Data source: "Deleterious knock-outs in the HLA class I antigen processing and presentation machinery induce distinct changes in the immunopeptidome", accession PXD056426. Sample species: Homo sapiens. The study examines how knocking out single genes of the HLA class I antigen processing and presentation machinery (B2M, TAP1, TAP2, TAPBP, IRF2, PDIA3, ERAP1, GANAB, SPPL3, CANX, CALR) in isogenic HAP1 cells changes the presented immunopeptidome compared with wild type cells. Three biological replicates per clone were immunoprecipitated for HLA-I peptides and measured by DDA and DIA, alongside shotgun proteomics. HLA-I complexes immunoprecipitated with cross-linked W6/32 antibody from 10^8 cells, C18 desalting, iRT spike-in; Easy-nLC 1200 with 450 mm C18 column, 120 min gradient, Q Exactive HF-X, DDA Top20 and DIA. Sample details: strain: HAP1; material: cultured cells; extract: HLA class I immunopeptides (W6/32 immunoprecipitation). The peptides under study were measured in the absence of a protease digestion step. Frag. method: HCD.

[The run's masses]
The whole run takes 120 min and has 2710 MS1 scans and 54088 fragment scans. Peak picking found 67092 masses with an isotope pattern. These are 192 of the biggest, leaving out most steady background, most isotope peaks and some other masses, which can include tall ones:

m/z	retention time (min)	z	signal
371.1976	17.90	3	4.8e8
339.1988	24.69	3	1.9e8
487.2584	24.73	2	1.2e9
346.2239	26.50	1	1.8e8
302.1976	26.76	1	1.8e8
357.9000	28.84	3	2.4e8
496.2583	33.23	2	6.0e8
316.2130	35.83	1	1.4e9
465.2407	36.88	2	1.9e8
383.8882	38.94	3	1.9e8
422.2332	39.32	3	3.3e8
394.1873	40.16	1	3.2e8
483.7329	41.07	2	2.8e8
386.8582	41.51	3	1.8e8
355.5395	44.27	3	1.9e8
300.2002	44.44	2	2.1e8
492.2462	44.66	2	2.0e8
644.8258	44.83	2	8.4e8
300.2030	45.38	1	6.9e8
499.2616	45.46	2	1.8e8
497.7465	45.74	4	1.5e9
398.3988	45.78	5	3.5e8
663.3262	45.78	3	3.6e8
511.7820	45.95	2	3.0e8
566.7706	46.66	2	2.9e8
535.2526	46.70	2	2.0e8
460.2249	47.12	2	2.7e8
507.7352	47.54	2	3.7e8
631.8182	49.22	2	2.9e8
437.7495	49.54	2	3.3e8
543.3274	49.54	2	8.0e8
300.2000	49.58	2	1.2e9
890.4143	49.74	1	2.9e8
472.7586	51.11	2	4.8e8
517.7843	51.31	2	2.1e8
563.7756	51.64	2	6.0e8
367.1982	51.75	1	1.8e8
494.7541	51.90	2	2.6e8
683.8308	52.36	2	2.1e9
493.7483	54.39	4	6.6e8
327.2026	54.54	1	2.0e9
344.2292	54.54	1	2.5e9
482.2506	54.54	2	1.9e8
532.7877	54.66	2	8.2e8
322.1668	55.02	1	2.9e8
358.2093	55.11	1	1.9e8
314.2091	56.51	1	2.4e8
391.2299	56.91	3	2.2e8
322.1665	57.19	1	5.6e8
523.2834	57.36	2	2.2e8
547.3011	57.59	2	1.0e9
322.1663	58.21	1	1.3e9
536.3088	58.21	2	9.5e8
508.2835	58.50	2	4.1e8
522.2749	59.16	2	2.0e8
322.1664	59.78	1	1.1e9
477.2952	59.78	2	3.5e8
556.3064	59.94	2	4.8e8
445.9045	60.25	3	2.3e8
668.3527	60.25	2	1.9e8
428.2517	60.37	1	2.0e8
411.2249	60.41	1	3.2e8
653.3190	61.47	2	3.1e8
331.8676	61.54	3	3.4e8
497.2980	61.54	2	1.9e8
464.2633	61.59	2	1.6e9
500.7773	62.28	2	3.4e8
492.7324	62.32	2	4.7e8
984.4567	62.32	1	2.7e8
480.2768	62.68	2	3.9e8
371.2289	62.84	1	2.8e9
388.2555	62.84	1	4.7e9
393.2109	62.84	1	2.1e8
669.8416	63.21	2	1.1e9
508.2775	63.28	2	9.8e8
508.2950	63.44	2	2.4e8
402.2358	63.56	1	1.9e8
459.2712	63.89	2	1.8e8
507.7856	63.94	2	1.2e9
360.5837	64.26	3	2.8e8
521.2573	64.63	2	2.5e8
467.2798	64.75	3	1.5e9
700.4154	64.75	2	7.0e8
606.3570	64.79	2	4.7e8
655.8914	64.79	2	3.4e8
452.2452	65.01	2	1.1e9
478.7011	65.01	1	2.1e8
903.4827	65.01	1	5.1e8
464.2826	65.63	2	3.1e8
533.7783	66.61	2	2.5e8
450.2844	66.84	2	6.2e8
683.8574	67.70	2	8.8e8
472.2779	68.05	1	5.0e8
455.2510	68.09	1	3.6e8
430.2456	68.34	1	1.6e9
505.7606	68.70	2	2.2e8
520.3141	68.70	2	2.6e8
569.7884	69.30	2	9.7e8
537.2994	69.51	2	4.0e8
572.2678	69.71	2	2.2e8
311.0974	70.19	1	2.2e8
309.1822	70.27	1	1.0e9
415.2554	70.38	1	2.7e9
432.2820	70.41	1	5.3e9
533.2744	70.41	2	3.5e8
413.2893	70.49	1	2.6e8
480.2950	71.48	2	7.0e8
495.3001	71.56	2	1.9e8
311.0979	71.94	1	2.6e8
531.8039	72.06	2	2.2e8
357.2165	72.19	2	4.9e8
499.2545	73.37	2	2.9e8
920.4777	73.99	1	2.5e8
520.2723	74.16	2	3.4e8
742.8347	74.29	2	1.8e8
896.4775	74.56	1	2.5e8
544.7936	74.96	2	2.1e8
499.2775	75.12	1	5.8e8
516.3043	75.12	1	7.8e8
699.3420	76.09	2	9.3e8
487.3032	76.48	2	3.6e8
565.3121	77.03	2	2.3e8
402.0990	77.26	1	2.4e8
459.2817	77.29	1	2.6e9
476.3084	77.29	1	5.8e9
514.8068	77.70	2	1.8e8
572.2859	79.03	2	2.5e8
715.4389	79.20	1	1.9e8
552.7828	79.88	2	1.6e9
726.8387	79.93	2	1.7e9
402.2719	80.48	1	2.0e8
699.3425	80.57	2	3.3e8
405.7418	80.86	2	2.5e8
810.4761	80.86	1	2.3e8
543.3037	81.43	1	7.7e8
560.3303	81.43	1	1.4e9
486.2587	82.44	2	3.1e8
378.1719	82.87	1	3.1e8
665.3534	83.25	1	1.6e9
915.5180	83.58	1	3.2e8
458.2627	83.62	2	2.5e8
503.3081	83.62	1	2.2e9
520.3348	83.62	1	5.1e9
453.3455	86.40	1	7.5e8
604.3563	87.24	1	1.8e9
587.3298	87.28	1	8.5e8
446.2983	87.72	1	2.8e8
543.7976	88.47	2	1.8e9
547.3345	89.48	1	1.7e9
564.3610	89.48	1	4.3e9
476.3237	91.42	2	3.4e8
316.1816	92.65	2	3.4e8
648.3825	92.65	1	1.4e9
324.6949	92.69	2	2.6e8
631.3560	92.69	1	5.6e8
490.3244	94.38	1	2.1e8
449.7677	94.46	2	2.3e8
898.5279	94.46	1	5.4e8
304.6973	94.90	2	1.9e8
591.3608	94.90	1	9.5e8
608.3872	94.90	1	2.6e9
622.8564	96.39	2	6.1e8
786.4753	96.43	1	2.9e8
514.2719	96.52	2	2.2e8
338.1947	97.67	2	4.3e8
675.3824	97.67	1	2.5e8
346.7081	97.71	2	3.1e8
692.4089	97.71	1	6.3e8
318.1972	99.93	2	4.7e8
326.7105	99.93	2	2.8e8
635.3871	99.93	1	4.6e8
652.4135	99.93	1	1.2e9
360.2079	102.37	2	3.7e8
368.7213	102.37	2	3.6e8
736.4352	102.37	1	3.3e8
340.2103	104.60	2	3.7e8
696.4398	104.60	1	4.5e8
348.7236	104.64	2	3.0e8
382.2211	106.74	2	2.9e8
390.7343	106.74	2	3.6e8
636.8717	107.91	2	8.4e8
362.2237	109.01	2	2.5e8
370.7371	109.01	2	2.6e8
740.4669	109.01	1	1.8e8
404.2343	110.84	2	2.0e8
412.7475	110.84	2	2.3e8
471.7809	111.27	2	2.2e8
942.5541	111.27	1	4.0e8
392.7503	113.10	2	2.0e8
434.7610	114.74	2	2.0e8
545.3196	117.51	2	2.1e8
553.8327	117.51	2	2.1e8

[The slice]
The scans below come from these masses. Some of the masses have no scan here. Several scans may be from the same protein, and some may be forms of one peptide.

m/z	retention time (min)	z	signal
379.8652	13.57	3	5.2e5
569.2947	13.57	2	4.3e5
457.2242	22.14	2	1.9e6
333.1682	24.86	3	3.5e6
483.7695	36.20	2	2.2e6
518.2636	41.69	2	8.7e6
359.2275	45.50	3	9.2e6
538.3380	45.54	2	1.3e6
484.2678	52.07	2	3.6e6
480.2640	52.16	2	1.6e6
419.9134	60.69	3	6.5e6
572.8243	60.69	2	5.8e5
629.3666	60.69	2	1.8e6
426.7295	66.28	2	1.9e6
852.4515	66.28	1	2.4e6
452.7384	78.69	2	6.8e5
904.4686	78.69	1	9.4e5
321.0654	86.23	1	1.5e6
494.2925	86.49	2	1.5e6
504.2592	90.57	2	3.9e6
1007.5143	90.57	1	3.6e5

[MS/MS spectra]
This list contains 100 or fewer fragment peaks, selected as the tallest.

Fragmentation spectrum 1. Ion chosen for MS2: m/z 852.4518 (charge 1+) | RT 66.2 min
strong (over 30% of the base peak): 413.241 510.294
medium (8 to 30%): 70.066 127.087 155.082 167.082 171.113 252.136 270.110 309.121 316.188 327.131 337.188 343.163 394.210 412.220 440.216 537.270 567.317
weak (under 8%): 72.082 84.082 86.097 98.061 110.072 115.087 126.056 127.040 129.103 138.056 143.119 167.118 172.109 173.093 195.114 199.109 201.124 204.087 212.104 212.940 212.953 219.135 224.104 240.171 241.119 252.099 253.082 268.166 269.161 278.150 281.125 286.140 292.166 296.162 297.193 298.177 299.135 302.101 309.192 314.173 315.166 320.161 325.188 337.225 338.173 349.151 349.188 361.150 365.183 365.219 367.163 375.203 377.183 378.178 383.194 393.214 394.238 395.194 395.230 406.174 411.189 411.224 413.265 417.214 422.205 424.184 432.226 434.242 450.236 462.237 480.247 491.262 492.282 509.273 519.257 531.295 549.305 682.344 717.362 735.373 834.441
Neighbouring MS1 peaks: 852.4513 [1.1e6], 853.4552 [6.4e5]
ID: GLDGPPPTV
Estimated confidence: 99%
From: Tumor necrosis factor alpha-induced protein 2 (TNFAIP2, Q03169)
Matched peaks: 413.241 y4+, 510.294 y5+, 70.066 imm P, 155.082 internal GP, 440.216 b5+, 316.188 y3+, 412.220 a5+, 567.317 y6+, 537.270 b6+, 270.110 internal DGP, 343.163 b4+, 171.113 b2+, 127.087 internal GP-CO, 252.136 internal GPP, 395.230 y4-H2O+, 195.114 internal PP, 86.097 imm L/I, 143.119 a2+, 199.109 internal PT, 422.205 b5-H2O+, 383.194 internal LDGP, 492.282 y5-H2O+, 519.257 b6-H2O+, 393.214 internal PPPT, 509.273 a6+, 349.188 internal GPPP, 292.166 internal PPP, 367.163 internal DGPP, 549.305 y6-H2O+, 296.162 internal PPT, 72.082 imm V, 834.441 p-H2O+, 278.150 internal PPT-H2O, 717.362 b8-H2O+, 201.124 y2-H2O+, 682.344 y7+, 298.177 y3-H2O+, 219.135 y2+, 167.118 internal PP-CO, 735.373 b8+, 315.166 a4+, 286.140 b3+

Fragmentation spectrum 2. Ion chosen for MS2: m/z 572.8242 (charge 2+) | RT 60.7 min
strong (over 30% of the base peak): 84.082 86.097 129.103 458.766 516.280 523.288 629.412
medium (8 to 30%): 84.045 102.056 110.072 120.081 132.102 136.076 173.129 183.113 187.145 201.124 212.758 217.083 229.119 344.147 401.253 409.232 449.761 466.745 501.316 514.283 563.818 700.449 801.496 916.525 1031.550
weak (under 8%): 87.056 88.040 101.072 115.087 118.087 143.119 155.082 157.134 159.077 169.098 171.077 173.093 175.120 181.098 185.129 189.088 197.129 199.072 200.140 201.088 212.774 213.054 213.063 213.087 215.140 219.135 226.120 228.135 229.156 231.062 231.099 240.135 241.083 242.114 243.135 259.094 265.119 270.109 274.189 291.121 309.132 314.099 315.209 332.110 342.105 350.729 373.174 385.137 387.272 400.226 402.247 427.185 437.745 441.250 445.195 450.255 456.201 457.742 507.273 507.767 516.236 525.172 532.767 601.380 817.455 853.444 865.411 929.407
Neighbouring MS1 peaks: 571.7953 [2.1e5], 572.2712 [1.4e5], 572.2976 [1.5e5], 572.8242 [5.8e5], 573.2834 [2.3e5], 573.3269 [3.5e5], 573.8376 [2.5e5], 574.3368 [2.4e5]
ID: LDDTAKNLRV
Estimated confidence: 99%
From: Transport and Golgi organization protein 1 homolog (MIA3, Q5JRA6)
Matched peaks: 86.097 imm L/I, 516.280 y9++, 458.766 y8++, 629.412 y5+, 84.082 imm K-NH3, 700.449 y6+, 401.253 y7++, 229.119 b2+, 501.316 y4+, 201.124 a2+, 344.147 b3+, 916.525 y8+, 801.496 y7+, 1031.550 y9+, 563.818 p-H2O++, 514.283 b9++, 449.761 y8-H2O++, 217.083 internal DT, 387.272 y3+, 853.444 b8-H2O+, 200.140 internal AK, 507.273 y9-H2O++, 445.195 b4+, 189.088 internal DT-CO, 350.729 y6++, 87.056 imm N, 173.093 internal TA, 332.110 internal DDT, 155.082 internal TA-H2O, 274.189 y2+, 315.209 y5++, 427.185 b4-H2O+, 314.099 internal DDT-H2O, 450.255 y8-NH3++, 199.072 internal DT-H2O, 88.040 imm D, 507.767 y9-NH3++, 231.062 internal DD, 516.236 b5+, 228.135 internal NL, 118.087 y1+

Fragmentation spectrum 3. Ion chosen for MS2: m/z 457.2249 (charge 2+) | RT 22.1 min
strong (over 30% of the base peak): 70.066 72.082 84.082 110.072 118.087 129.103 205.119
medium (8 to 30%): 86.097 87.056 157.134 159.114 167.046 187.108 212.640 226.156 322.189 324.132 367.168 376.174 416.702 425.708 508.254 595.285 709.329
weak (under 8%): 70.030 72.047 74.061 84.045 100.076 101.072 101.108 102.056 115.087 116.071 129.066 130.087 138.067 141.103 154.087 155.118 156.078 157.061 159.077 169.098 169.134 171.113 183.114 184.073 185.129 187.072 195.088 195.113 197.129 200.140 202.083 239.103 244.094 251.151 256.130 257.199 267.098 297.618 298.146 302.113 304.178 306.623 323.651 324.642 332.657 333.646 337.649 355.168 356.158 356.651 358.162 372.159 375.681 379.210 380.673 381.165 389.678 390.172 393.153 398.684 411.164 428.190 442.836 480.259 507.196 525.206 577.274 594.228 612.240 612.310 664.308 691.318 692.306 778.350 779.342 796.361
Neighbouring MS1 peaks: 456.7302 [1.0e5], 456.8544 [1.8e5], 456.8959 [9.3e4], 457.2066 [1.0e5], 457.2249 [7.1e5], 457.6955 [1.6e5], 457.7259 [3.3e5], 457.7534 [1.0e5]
ID: ALHGESNSV
Estimated confidence: 99%
From: Origin recognition complex subunit 4 (ORC4, O43929)
Matched peaks: 72.082 imm V, 118.087 y1+, 205.119 y2+, 110.072 imm H, 322.189 b3+, 86.097 imm L/I, 157.134 a2+, 508.254 b5+, 709.329 b7+, 187.108 y2-H2O+, 87.056 imm N, 595.285 b6+, 324.132 internal HGE, 389.678 b8-H2O++, 796.361 b8+, 778.350 b8-H2O+, 195.088 internal HG, 379.210 b4+, 185.129 b2+, 577.274 b6-H2O+, 691.318 b7-H2O+, 356.158 y7-H2O++, 84.045 imm E-H2O, 390.172 b8-NH3++, 202.083 internal SN, 304.178 b3-H2O+, 398.684 b8++, 411.164 internal HGES, 480.259 a5+, 159.077 internal GE-CO, 184.073 internal SN-H2O, 251.151 internal LH, 356.651 y7-NH3++, 779.342 b8-NH3+, 355.168 b7++, 692.306 b7-NH3+, 102.056 imm E, 100.076 y1-H2O+, 298.146 b6++, 187.072 internal GE

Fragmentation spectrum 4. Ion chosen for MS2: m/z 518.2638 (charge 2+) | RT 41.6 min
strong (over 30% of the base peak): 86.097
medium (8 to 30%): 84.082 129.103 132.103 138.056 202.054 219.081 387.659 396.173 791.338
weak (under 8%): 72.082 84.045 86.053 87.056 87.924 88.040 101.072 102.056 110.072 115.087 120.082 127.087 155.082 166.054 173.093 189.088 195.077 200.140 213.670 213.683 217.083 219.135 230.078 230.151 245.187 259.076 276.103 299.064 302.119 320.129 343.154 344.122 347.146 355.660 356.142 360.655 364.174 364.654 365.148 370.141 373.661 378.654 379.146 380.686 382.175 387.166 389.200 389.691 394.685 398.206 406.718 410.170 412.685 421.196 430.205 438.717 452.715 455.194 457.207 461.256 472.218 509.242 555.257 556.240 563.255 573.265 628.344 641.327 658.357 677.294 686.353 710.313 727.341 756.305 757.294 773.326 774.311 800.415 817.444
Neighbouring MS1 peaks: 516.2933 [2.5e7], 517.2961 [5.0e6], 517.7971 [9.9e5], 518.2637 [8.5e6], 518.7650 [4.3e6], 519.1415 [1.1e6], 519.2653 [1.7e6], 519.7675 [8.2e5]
ID: AM(+15.99)TKDNNLL
Estimated confidence: 90%
From: Heat shock cognate 71 kDa protein (HSPA8, P11142) (or a close relative)
Matched peaks: 86.097 imm L/I, 791.338 b7+, 132.103 y1+, 387.659 b7-NH3++, 396.173 b7++, 84.082 imm K-NH3, 219.081 b2+, 87.056 imm N, 245.187 y2+, 774.311 b7-NH3+, 727.341 b7-CH4SO+, 677.294 b6+, 320.129 b3+, 817.444 y7+, 230.151 internal TK, 387.166 b7-H2O++, 773.326 b7-H2O+, 800.415 y7-NH3+, 155.082 b2-CH4SO+, 88.040 imm D, 563.255 b5+, 472.218 internal KDNN, 302.119 b3-H2O+, 344.122 internal DNN, 230.078 internal DN, 452.715 b8++, 457.207 internal DNNL

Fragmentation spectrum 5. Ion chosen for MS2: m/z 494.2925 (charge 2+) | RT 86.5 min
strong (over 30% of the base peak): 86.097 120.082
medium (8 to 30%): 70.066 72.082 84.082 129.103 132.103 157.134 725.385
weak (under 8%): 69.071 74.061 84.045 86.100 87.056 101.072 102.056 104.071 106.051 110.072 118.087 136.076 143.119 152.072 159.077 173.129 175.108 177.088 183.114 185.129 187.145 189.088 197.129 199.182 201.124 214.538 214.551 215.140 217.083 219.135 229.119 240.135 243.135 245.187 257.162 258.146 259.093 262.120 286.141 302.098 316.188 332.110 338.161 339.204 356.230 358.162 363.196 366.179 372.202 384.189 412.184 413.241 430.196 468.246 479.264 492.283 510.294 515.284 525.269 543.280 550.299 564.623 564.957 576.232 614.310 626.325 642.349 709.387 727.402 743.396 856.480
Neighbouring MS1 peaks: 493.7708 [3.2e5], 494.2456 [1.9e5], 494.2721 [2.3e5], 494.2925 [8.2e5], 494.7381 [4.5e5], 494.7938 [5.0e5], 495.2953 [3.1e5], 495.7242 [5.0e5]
ID: KEGDIVTLI
Estimated confidence: 90%
From: SH3 domain-containing kinase-binding protein 1 (SH3KBP1, Q96B97)
Matched peaks: 86.097 imm L/I, 132.103 y1+, 72.082 imm V, 725.385 b7-H2O+, 84.082 imm K-NH3, 543.280 b5+, 245.187 y2+, 187.145 internal TL-CO, 743.396 b7+, 74.061 imm T, 215.140 internal TL, 102.056 imm E, 642.349 b6+, 363.196 b7-H2O++, 84.045 imm E-H2O, 430.196 b4+, 173.129 internal VT-CO, 201.124 internal VT, 183.114 internal VT-H2O, 197.129 internal TL-H2O, 856.480 b8+, 229.119 internal DI, 412.184 b4-H2O+, 240.135 b2-H2O+, 372.202 b7++, 302.098 internal EGD, 286.141 internal GDI, 515.284 a5+, 258.146 b2+, 525.269 b5-H2O+
Likely also present: SEDFPPPSL, charge 2, m/z 494.74; its peaks: 217.083 b2+, 219.135 y2+, 316.188 y3+, 332.110 b3+, 413.241 y4+, 510.294 y5+, 576.232 b5+

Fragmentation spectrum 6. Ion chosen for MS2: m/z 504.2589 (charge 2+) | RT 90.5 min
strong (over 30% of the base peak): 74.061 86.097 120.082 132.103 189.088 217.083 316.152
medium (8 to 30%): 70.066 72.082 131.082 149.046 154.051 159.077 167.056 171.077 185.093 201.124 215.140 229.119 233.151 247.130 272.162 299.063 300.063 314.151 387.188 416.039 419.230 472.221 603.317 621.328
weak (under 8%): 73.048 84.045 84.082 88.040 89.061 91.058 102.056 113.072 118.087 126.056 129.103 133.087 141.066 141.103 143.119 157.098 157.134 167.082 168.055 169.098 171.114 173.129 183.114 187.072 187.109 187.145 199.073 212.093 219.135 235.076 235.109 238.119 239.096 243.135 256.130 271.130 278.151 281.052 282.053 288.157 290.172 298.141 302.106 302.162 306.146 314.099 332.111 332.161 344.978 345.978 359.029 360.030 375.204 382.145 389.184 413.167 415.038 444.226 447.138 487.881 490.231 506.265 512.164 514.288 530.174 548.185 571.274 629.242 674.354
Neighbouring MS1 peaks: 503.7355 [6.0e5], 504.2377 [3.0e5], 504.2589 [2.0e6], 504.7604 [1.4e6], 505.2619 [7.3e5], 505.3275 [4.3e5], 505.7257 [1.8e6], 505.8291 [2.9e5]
ID: SEVAPSFGTL
Estimated confidence: 99%
From: Nucleoporin NUP188 (NUP188, Q5SRE5)
Matched peaks: 217.083 b2+, 86.097 imm L/I, 132.103 y1+, 189.088 a2+, 316.152 b3+, 74.061 imm T, 120.082 imm F, 72.082 imm V, 233.151 y2+, 70.066 imm P, 603.317 y6-H2O+, 201.124 internal EV-CO, 159.077 internal GT, 272.162 y3-H2O+, 229.119 internal EV, 215.140 y2-H2O+, 185.093 internal PS, 621.328 y6+, 131.082 internal GT-CO, 314.151 internal PSF-H2O, 419.230 y4-H2O+, 387.188 b4+, 674.354 y7-H2O+, 389.184 internal PSFG, 332.161 internal PSF, 298.141 b3-H2O+, 167.082 internal PS-H2O, 102.056 imm E, 171.114 internal VA, 490.231 internal PSFGT, 506.265 y5-H2O+, 143.119 internal VA-CO, 306.146 internal FGT, 157.098 internal PS-CO, 141.103 internal AP-CO, 141.066 internal GT-H2O, 571.274 b6+, 288.157 a3+, 199.073 b2-H2O+, 238.119 internal APS-H2O, 169.098 internal AP, 235.109 internal SF, 84.045 imm E-H2O, 256.130 internal APS, 290.172 y3+

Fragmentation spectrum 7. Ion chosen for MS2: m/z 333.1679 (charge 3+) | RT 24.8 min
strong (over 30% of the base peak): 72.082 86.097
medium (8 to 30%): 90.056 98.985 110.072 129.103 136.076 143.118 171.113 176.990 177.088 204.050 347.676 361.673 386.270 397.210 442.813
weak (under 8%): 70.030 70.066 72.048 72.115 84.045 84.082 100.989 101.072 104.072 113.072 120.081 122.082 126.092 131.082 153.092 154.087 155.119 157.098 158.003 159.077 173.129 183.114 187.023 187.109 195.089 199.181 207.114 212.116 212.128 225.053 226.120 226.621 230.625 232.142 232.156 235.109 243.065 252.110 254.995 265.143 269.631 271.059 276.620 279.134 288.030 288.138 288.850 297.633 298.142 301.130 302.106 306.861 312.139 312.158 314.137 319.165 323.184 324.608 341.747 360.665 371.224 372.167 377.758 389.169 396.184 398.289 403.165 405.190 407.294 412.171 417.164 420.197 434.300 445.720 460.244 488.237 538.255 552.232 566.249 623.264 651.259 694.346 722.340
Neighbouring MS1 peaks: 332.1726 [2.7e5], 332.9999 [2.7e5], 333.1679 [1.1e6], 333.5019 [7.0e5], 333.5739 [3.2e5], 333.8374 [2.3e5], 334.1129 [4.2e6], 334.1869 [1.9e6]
ID: no reliable match

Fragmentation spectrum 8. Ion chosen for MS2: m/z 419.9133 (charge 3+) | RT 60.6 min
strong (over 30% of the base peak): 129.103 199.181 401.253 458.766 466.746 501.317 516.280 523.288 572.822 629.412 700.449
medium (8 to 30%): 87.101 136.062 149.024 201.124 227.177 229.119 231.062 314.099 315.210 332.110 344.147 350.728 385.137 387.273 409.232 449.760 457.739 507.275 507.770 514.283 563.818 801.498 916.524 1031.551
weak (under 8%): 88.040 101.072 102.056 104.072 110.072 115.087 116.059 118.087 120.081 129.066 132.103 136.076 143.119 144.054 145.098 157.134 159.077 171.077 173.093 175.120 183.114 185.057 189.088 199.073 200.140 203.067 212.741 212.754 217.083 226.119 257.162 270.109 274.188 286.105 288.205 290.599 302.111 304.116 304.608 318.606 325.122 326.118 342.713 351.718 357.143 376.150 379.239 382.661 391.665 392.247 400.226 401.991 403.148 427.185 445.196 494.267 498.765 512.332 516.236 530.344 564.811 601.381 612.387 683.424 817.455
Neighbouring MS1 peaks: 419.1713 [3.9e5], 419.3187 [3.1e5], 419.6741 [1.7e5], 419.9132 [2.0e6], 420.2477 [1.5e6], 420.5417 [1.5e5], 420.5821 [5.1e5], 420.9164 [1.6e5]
Relative to scan 2, the neutral mass is about 113.08 Da heavier. The peaks in common include that scan's y6+, y6++, y7+, y7++, y8+, y8++, y9+ and y9++.
ID: ILDDTAKNLRV
Estimated confidence: 99%
From: Transport and Golgi organization protein 1 homolog (MIA3, Q5JRA6)
Matched peaks: 572.822 y10++, 516.280 y9++, 199.181 a2+, 458.766 y8++, 501.317 y4+, 629.412 y5+, 401.253 y7++, 700.449 y6+, 229.119 internal LD, 231.062 internal DD, 801.498 y7+, 916.524 y8+, 201.124 internal LD-CO, 314.099 internal DDT-H2O, 350.728 y6++, 449.760 y8-H2O++, 344.147 internal LDD, 507.275 y9-H2O++, 332.110 internal DDT, 387.273 y3+, 507.770 y9-NH3++, 563.818 y10-H2O++, 1031.551 y9+, 227.177 b2+, 315.210 y5++, 203.067 internal DD-CO, 217.083 internal DT, 200.140 internal AK, 145.098 internal TA-CO, 392.247 y7-H2O++, 274.188 y2+, 445.196 internal LDDT, 173.093 internal TA, 189.088 internal DT-CO, 403.148 internal DDTA, 88.040 imm D, 199.073 internal DT-H2O, 257.162 y2-NH3+, 118.087 y1+, 612.387 y5-NH3+, 683.424 y6-NH3+, 512.332 internal KNLR

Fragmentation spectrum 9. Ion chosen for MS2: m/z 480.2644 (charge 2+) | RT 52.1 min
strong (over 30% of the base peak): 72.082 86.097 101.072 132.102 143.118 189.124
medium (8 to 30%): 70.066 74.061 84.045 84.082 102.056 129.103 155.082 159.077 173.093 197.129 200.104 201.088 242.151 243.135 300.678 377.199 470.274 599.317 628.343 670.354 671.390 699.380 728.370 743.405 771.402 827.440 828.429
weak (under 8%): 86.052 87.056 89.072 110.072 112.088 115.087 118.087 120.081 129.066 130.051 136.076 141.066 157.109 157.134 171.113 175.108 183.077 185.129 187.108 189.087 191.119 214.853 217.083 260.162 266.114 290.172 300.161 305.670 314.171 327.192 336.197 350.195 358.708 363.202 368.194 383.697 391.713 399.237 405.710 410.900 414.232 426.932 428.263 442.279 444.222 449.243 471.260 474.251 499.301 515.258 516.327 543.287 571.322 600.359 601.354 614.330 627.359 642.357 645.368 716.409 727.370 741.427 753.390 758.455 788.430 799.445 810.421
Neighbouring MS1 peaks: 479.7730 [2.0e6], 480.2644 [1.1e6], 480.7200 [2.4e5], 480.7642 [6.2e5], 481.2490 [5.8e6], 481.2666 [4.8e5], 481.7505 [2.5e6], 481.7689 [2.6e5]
ID: RELAEATGL
Estimated confidence: 99%
From: Homeobox protein SIX1 (SIX1, Q15475) (or a close relative)
Matched peaks: 86.097 imm L/I, 132.102 y1+, 189.124 y2+, 84.045 imm E-H2O, 599.317 b5+, 670.354 b6+, 74.061 imm T, 828.429 b8+, 102.056 imm E, 771.402 b7+, 470.274 b4+, 743.405 a7+, 377.199 b7-H2O++, 171.113 y2-H2O+, 290.172 y3+, 642.357 a6+, 314.171 internal ELA, 753.390 b7-H2O+, 571.322 a5+, 405.710 b8-H2O++, 399.237 b3+, 471.260 p-H2O++, 300.161 b5++, 810.421 b8-H2O+, 442.279 a4+, 112.088 imm R-NH3

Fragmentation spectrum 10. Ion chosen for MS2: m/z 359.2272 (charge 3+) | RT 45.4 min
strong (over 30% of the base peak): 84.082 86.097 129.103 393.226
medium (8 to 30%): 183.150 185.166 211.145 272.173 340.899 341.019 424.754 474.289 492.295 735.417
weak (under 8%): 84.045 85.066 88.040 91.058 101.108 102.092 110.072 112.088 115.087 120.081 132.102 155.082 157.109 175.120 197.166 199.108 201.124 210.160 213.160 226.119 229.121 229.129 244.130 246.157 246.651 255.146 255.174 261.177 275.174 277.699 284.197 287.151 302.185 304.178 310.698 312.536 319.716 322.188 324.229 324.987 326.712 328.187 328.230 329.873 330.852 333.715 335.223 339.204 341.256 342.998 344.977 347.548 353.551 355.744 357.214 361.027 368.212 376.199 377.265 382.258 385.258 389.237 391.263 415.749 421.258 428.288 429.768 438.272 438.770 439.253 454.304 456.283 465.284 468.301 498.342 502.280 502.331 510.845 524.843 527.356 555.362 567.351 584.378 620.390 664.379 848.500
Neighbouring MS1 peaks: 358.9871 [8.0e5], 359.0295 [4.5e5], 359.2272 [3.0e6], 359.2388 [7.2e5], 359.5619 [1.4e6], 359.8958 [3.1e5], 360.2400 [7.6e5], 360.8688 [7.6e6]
ID: KVLDKVFRA
Estimated confidence: 99%
From: Transport and Golgi organization protein 1 homolog (MIA3, Q5JRA6)
Matched peaks: 84.082 imm K-NH3, 393.226 y3+, 86.097 imm L/I, 492.295 y4+, 474.289 y8++, 735.417 y6+, 424.754 y7++, 211.145 b2-NH3+, 620.390 y5+, 353.551 p-NH3+++, 368.212 y6++, 310.698 y5++, 456.283 b4+, 439.253 b4-NH3+, 302.185 y5-NH3++, 120.081 imm F, 465.284 y8-H2O++, 246.157 y2+, 246.651 y4++, 415.749 y7-H2O++, 101.108 a1+, 324.229 b3-NH3+, 584.378 b5+, 229.129 y2-NH3+, 357.214 internal LDK, 567.351 b5-NH3+, 376.199 y3-NH3+, 88.040 imm D, 848.500 y7+, 428.288 a4+, 328.187 internal VLD, 333.715 b6-NH3++, 438.272 b4-H2O+, 341.256 b3+, 210.160 b2-H2O+, 112.088 imm R-NH3

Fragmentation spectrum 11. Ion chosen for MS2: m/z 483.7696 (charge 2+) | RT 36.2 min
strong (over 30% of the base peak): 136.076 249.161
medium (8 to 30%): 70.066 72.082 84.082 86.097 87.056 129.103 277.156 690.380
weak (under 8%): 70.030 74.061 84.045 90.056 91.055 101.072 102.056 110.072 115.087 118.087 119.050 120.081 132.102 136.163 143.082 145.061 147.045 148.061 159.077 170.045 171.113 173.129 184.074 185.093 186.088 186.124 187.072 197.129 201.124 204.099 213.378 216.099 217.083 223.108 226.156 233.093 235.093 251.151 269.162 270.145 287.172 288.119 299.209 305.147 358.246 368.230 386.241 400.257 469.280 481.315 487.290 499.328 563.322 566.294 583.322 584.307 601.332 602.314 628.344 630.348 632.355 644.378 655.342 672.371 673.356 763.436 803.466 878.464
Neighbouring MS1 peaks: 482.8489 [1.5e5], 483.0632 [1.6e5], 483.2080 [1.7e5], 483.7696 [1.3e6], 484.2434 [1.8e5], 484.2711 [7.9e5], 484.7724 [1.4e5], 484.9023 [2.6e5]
ID: YLGKTVTNA
Estimated confidence: 99%
From: Heat shock cognate 71 kDa protein (HSPA8, P11142)
Matched peaks: 136.076 imm Y, 249.161 a2+, 86.097 imm L/I, 84.082 imm K-NH3, 690.380 y7+, 72.082 imm V, 277.156 b2+, 87.056 imm N, 187.072 y2-NH3+, 204.099 y2+, 186.124 internal GK, 386.241 internal GKTV, 74.061 imm T, 90.056 y1+, 803.466 y8+, 201.124 internal TV, 673.356 y7-NH3+, 305.147 y3+, 287.172 internal GKT, 216.099 internal TN, 269.162 internal GKT-H2O, 563.322 b5+, 173.129 internal TV-CO, 288.119 y3-NH3+, 186.088 y2-H2O+, 672.371 y7-H2O+, 400.257 internal LGKT, 299.209 internal LGK, 644.378 b6-H2O+, 171.113 internal LG, 763.436 b7+

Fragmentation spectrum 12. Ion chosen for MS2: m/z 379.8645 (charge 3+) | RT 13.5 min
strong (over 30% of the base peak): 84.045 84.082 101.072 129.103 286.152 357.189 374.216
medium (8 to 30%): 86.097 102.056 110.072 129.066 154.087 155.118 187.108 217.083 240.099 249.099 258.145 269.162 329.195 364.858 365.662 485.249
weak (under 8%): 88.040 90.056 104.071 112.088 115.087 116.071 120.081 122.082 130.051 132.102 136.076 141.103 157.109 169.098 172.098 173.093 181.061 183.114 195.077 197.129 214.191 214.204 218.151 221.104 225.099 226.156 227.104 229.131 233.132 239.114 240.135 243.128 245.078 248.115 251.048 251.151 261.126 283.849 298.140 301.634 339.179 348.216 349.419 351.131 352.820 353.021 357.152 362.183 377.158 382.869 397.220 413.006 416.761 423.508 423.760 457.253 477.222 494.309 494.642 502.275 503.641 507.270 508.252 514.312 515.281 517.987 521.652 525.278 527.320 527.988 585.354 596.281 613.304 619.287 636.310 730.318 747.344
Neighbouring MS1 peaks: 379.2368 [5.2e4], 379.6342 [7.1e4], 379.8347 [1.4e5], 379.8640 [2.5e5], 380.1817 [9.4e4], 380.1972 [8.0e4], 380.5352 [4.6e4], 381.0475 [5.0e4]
ID: REAQQQQHL
Estimated confidence: 99%
From: CREB-binding protein (CREBBP, Q92793)
Matched peaks: 84.045 imm E-H2O, 357.189 b3+, 286.152 b2+, 101.072 imm Q, 269.162 y2+, 110.072 imm H, 86.097 imm L/I, 485.249 b4+, 329.195 a3+, 102.056 imm E, 339.179 b3-H2O+, 508.252 y4-NH3+, 636.310 y5-NH3+, 112.088 imm R-NH3, 132.102 y1+, 457.253 a4+, 243.128 b4++, 507.270 y4-H2O+, 362.183 b6-H2O++, 251.151 y2-H2O+, 397.220 y3+, 525.278 y4+, 596.281 b5-NH3+, 613.304 b5+

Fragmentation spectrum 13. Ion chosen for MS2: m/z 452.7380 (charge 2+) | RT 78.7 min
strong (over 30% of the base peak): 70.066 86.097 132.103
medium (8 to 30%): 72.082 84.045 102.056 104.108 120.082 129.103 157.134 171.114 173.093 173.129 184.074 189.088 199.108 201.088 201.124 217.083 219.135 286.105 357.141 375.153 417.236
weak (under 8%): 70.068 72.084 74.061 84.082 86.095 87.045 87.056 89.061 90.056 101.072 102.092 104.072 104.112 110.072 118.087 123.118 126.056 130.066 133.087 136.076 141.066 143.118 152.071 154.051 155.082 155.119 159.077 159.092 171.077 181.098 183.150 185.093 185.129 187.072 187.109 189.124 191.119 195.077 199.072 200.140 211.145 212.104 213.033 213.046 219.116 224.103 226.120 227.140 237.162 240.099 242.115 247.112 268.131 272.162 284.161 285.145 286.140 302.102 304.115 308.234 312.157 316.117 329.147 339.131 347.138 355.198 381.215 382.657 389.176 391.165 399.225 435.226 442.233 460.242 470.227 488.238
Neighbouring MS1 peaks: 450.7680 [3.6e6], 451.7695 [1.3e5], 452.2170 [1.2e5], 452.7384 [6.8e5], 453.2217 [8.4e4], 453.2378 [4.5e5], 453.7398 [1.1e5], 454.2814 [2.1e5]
ID: SESALPTSL
Estimated confidence: 99%
From: CREB-binding protein (CREBBP, Q92793)
Matched peaks: 86.097 imm L/I, 132.103 y1+, 70.066 imm P, 189.088 a2+, 219.135 y2+, 217.083 b2+, 102.056 imm E, 357.141 b4-H2O+, 201.124 y2-H2O+, 199.108 internal PT, 417.236 y4+, 84.045 imm E-H2O, 157.134 internal AL-CO, 171.114 internal PT-CO, 286.105 b3-H2O+, 375.153 b4+, 268.131 internal PTS-H2O, 470.227 b5-H2O+, 399.225 y4-H2O+, 304.115 b3+, 185.129 internal AL, 181.098 internal PT-H2O, 74.061 imm T, 183.150 internal LP-CO, 488.238 b5+, 159.077 internal SA, 460.242 a5+, 272.162 internal SAL, 286.140 internal PTS, 199.072 b2-H2O+, 211.145 internal LP, 141.066 internal SA-H2O

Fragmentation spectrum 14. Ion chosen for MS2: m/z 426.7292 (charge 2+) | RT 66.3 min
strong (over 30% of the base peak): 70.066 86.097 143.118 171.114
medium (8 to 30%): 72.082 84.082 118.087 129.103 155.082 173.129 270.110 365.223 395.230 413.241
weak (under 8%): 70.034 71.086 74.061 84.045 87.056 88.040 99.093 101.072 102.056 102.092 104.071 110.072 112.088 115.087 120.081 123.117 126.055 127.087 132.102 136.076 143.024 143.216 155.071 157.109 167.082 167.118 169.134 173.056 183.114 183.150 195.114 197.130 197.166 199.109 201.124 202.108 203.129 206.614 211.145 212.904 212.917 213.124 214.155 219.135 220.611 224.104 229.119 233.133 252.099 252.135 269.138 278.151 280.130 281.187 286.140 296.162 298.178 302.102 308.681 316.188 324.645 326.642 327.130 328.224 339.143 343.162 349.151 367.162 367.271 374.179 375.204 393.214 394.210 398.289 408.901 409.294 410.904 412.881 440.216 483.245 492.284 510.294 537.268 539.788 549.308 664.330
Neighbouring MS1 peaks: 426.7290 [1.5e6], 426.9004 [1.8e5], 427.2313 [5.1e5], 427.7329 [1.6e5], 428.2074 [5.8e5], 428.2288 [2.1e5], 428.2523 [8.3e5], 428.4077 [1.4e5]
The same neutral mass as scan 1, in a different charge state and at about the same time. Recurring here: scan 1's b3+, b4+, b5+, b6+, y2+, y3+, y4+ and y5+.
ID: GLDGPPPTV
Estimated confidence: 99%
From: Tumor necrosis factor alpha-induced protein 2 (TNFAIP2, Q03169)
Matched peaks: 143.118 a2+, 86.097 imm L/I, 70.066 imm P, 171.114 b2+, 72.082 imm V, 118.087 y1+, 413.241 y4+, 395.230 y4-H2O+, 155.082 internal GP, 270.110 internal DGP, 492.284 y5-H2O+, 440.216 b5+, 510.294 y5+, 201.124 y2-H2O+, 219.135 y2+, 316.188 y3+, 252.135 internal GPP, 367.162 internal DGPP, 74.061 imm T, 127.087 internal GP-CO, 199.109 internal PT, 286.140 b3+, 195.114 internal PP, 393.214 internal PPPT, 537.268 b6+, 296.162 internal PPT, 229.119 internal LD, 549.308 y6-H2O+, 167.118 internal PP-CO, 88.040 imm D, 298.178 y3-H2O+, 343.162 b4+, 173.056 internal DG, 278.151 internal PPT-H2O, 664.330 y7-H2O+

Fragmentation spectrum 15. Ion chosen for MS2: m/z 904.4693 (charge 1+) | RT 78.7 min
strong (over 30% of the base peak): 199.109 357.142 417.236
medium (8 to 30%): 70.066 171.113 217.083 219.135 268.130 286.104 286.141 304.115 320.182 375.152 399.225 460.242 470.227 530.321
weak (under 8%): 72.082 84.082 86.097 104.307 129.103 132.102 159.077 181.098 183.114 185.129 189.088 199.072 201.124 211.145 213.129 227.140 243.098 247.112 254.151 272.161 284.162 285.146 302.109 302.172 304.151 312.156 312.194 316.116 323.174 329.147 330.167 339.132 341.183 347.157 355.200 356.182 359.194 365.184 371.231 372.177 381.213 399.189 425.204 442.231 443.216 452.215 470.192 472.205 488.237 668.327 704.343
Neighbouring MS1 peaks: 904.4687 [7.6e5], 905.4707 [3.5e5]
The same neutral mass as scan 13, in a different charge state and at about the same time. The peaks in common include scan 13's b2+, b3+, b4+, b5+, y1+, y2+ and y4+.
ID: SESALPTSL
Estimated confidence: 99%
From: CREB-binding protein (CREBBP, Q92793)
Matched peaks: 417.236 y4+, 357.142 b4-H2O+, 199.109 internal PT, 375.152 b4+, 70.066 imm P, 470.227 b5-H2O+, 399.225 y4-H2O+, 286.141 internal PTS, 268.130 internal PTS-H2O, 171.113 internal PT-CO, 219.135 y2+, 460.242 a5+, 530.321 y5+, 217.083 b2+, 304.115 b3+, 320.182 y3+, 488.237 b5+, 86.097 imm L/I, 201.124 y2-H2O+, 272.161 internal SAL, 189.088 a2+, 181.098 internal PT-H2O, 254.151 internal SAL-H2O, 159.077 internal SA, 347.157 a4+, 211.145 internal LP, 302.172 y3-H2O+, 185.129 internal AL, 132.102 y1+, 668.327 b7-H2O+, 312.194 internal LPT

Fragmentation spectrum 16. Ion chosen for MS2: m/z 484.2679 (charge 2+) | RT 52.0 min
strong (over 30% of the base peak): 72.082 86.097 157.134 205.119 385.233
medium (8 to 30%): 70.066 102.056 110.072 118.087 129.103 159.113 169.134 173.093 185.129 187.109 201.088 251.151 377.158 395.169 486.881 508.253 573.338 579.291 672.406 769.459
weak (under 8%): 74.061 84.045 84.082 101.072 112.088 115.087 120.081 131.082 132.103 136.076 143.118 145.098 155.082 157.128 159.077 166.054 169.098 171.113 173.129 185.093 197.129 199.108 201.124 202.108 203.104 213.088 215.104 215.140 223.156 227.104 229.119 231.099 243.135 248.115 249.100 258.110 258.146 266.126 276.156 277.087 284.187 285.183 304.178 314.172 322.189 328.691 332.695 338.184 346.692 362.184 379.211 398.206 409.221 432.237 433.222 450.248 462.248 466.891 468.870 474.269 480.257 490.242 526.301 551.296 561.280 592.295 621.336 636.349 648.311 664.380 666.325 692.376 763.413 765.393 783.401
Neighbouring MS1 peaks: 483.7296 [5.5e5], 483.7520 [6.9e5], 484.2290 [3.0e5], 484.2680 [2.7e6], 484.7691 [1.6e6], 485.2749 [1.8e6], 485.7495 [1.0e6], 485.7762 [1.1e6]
ID: ALEQHIASV
Estimated confidence: 99%
From: Tetratricopeptide repeat protein 28 (TTC28, Q96AY4)
Matched peaks: 157.134 a2+, 86.097 imm L/I, 72.082 imm V, 205.119 y2+, 185.129 b2+, 118.087 y1+, 395.169 internal EQH, 110.072 imm H, 579.291 b5+, 102.056 imm E, 508.253 internal LEQH, 251.151 internal HI, 377.158 internal EQH-H2O, 187.109 y2-H2O+, 159.077 internal AS, 692.376 b6+, 783.401 y7+, 526.301 y5+, 84.045 imm E-H2O, 223.156 internal HI-CO, 551.296 a5+, 561.280 b5-H2O+, 243.135 internal LE, 101.072 imm Q, 266.126 internal QH, 763.413 b7+, 765.393 y7-H2O+, 215.140 internal LE-CO, 322.189 internal HIA, 379.211 internal QHI, 664.380 a6+, 450.248 internal QHIA, 131.082 internal AS-CO, 636.349 y6-H2O+, 258.110 internal EQ, 409.221 internal HIAS, 314.172 b3+, 346.692 b6++, 258.146 y3-H2O+, 276.156 y3+

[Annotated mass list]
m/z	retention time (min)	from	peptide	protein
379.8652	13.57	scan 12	REAQQQQHL	CREBBP
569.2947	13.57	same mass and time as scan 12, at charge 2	REAQQQQHL	CREBBP
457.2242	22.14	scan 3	ALHGESNSV	ORC4
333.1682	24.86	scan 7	not assigned	-
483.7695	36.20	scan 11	YLGKTVTNA	HSPA8
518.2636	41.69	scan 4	AM(+15.99)TKDNNLL	HSPA8 (or a close relative)
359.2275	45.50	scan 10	KVLDKVFRA	MIA3
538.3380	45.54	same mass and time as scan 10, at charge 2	KVLDKVFRA	MIA3
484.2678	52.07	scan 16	ALEQHIASV	TTC28
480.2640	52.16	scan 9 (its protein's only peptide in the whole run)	RELAEATGL	SIX1 (or a close relative) (rests on one peptide)
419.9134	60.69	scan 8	ILDDTAKNLRV	MIA3
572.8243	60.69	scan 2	LDDTAKNLRV	MIA3
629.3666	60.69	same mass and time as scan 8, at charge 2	ILDDTAKNLRV	MIA3
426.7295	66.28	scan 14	GLDGPPPTV	TNFAIP2
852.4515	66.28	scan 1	GLDGPPPTV	TNFAIP2
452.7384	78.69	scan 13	SESALPTSL	CREBBP
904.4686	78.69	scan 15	SESALPTSL	CREBBP
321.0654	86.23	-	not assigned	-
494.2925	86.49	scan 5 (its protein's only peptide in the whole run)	KEGDIVTLI	SH3KBP1 (rests on one peptide)
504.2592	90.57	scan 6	SEVAPSFGTL	NUP188
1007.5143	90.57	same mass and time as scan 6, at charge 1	SEVAPSFGTL	NUP188

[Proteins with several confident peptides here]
- Scans 2, 8 and 10: 3 peptides of Transport and Golgi organization protein 1 homolog (MIA3, Q5JRA6). These scans cover residues 973-981 and 1278-1288 of its 1907 residues.
- Scans 4 and 11: 2 peptides of Heat shock cognate 71 kDa protein (HSPA8, P11142). These scans cover residues 134-142 and 448-456 of its 646 residues. 1 of the peptides could also come from a close relative.
- Scans 12, 13 and 15: 2 peptides of CREB-binding protein (CREBBP, Q92793). These scans cover residues 547-555 and 1964-1972 of its 2442 residues.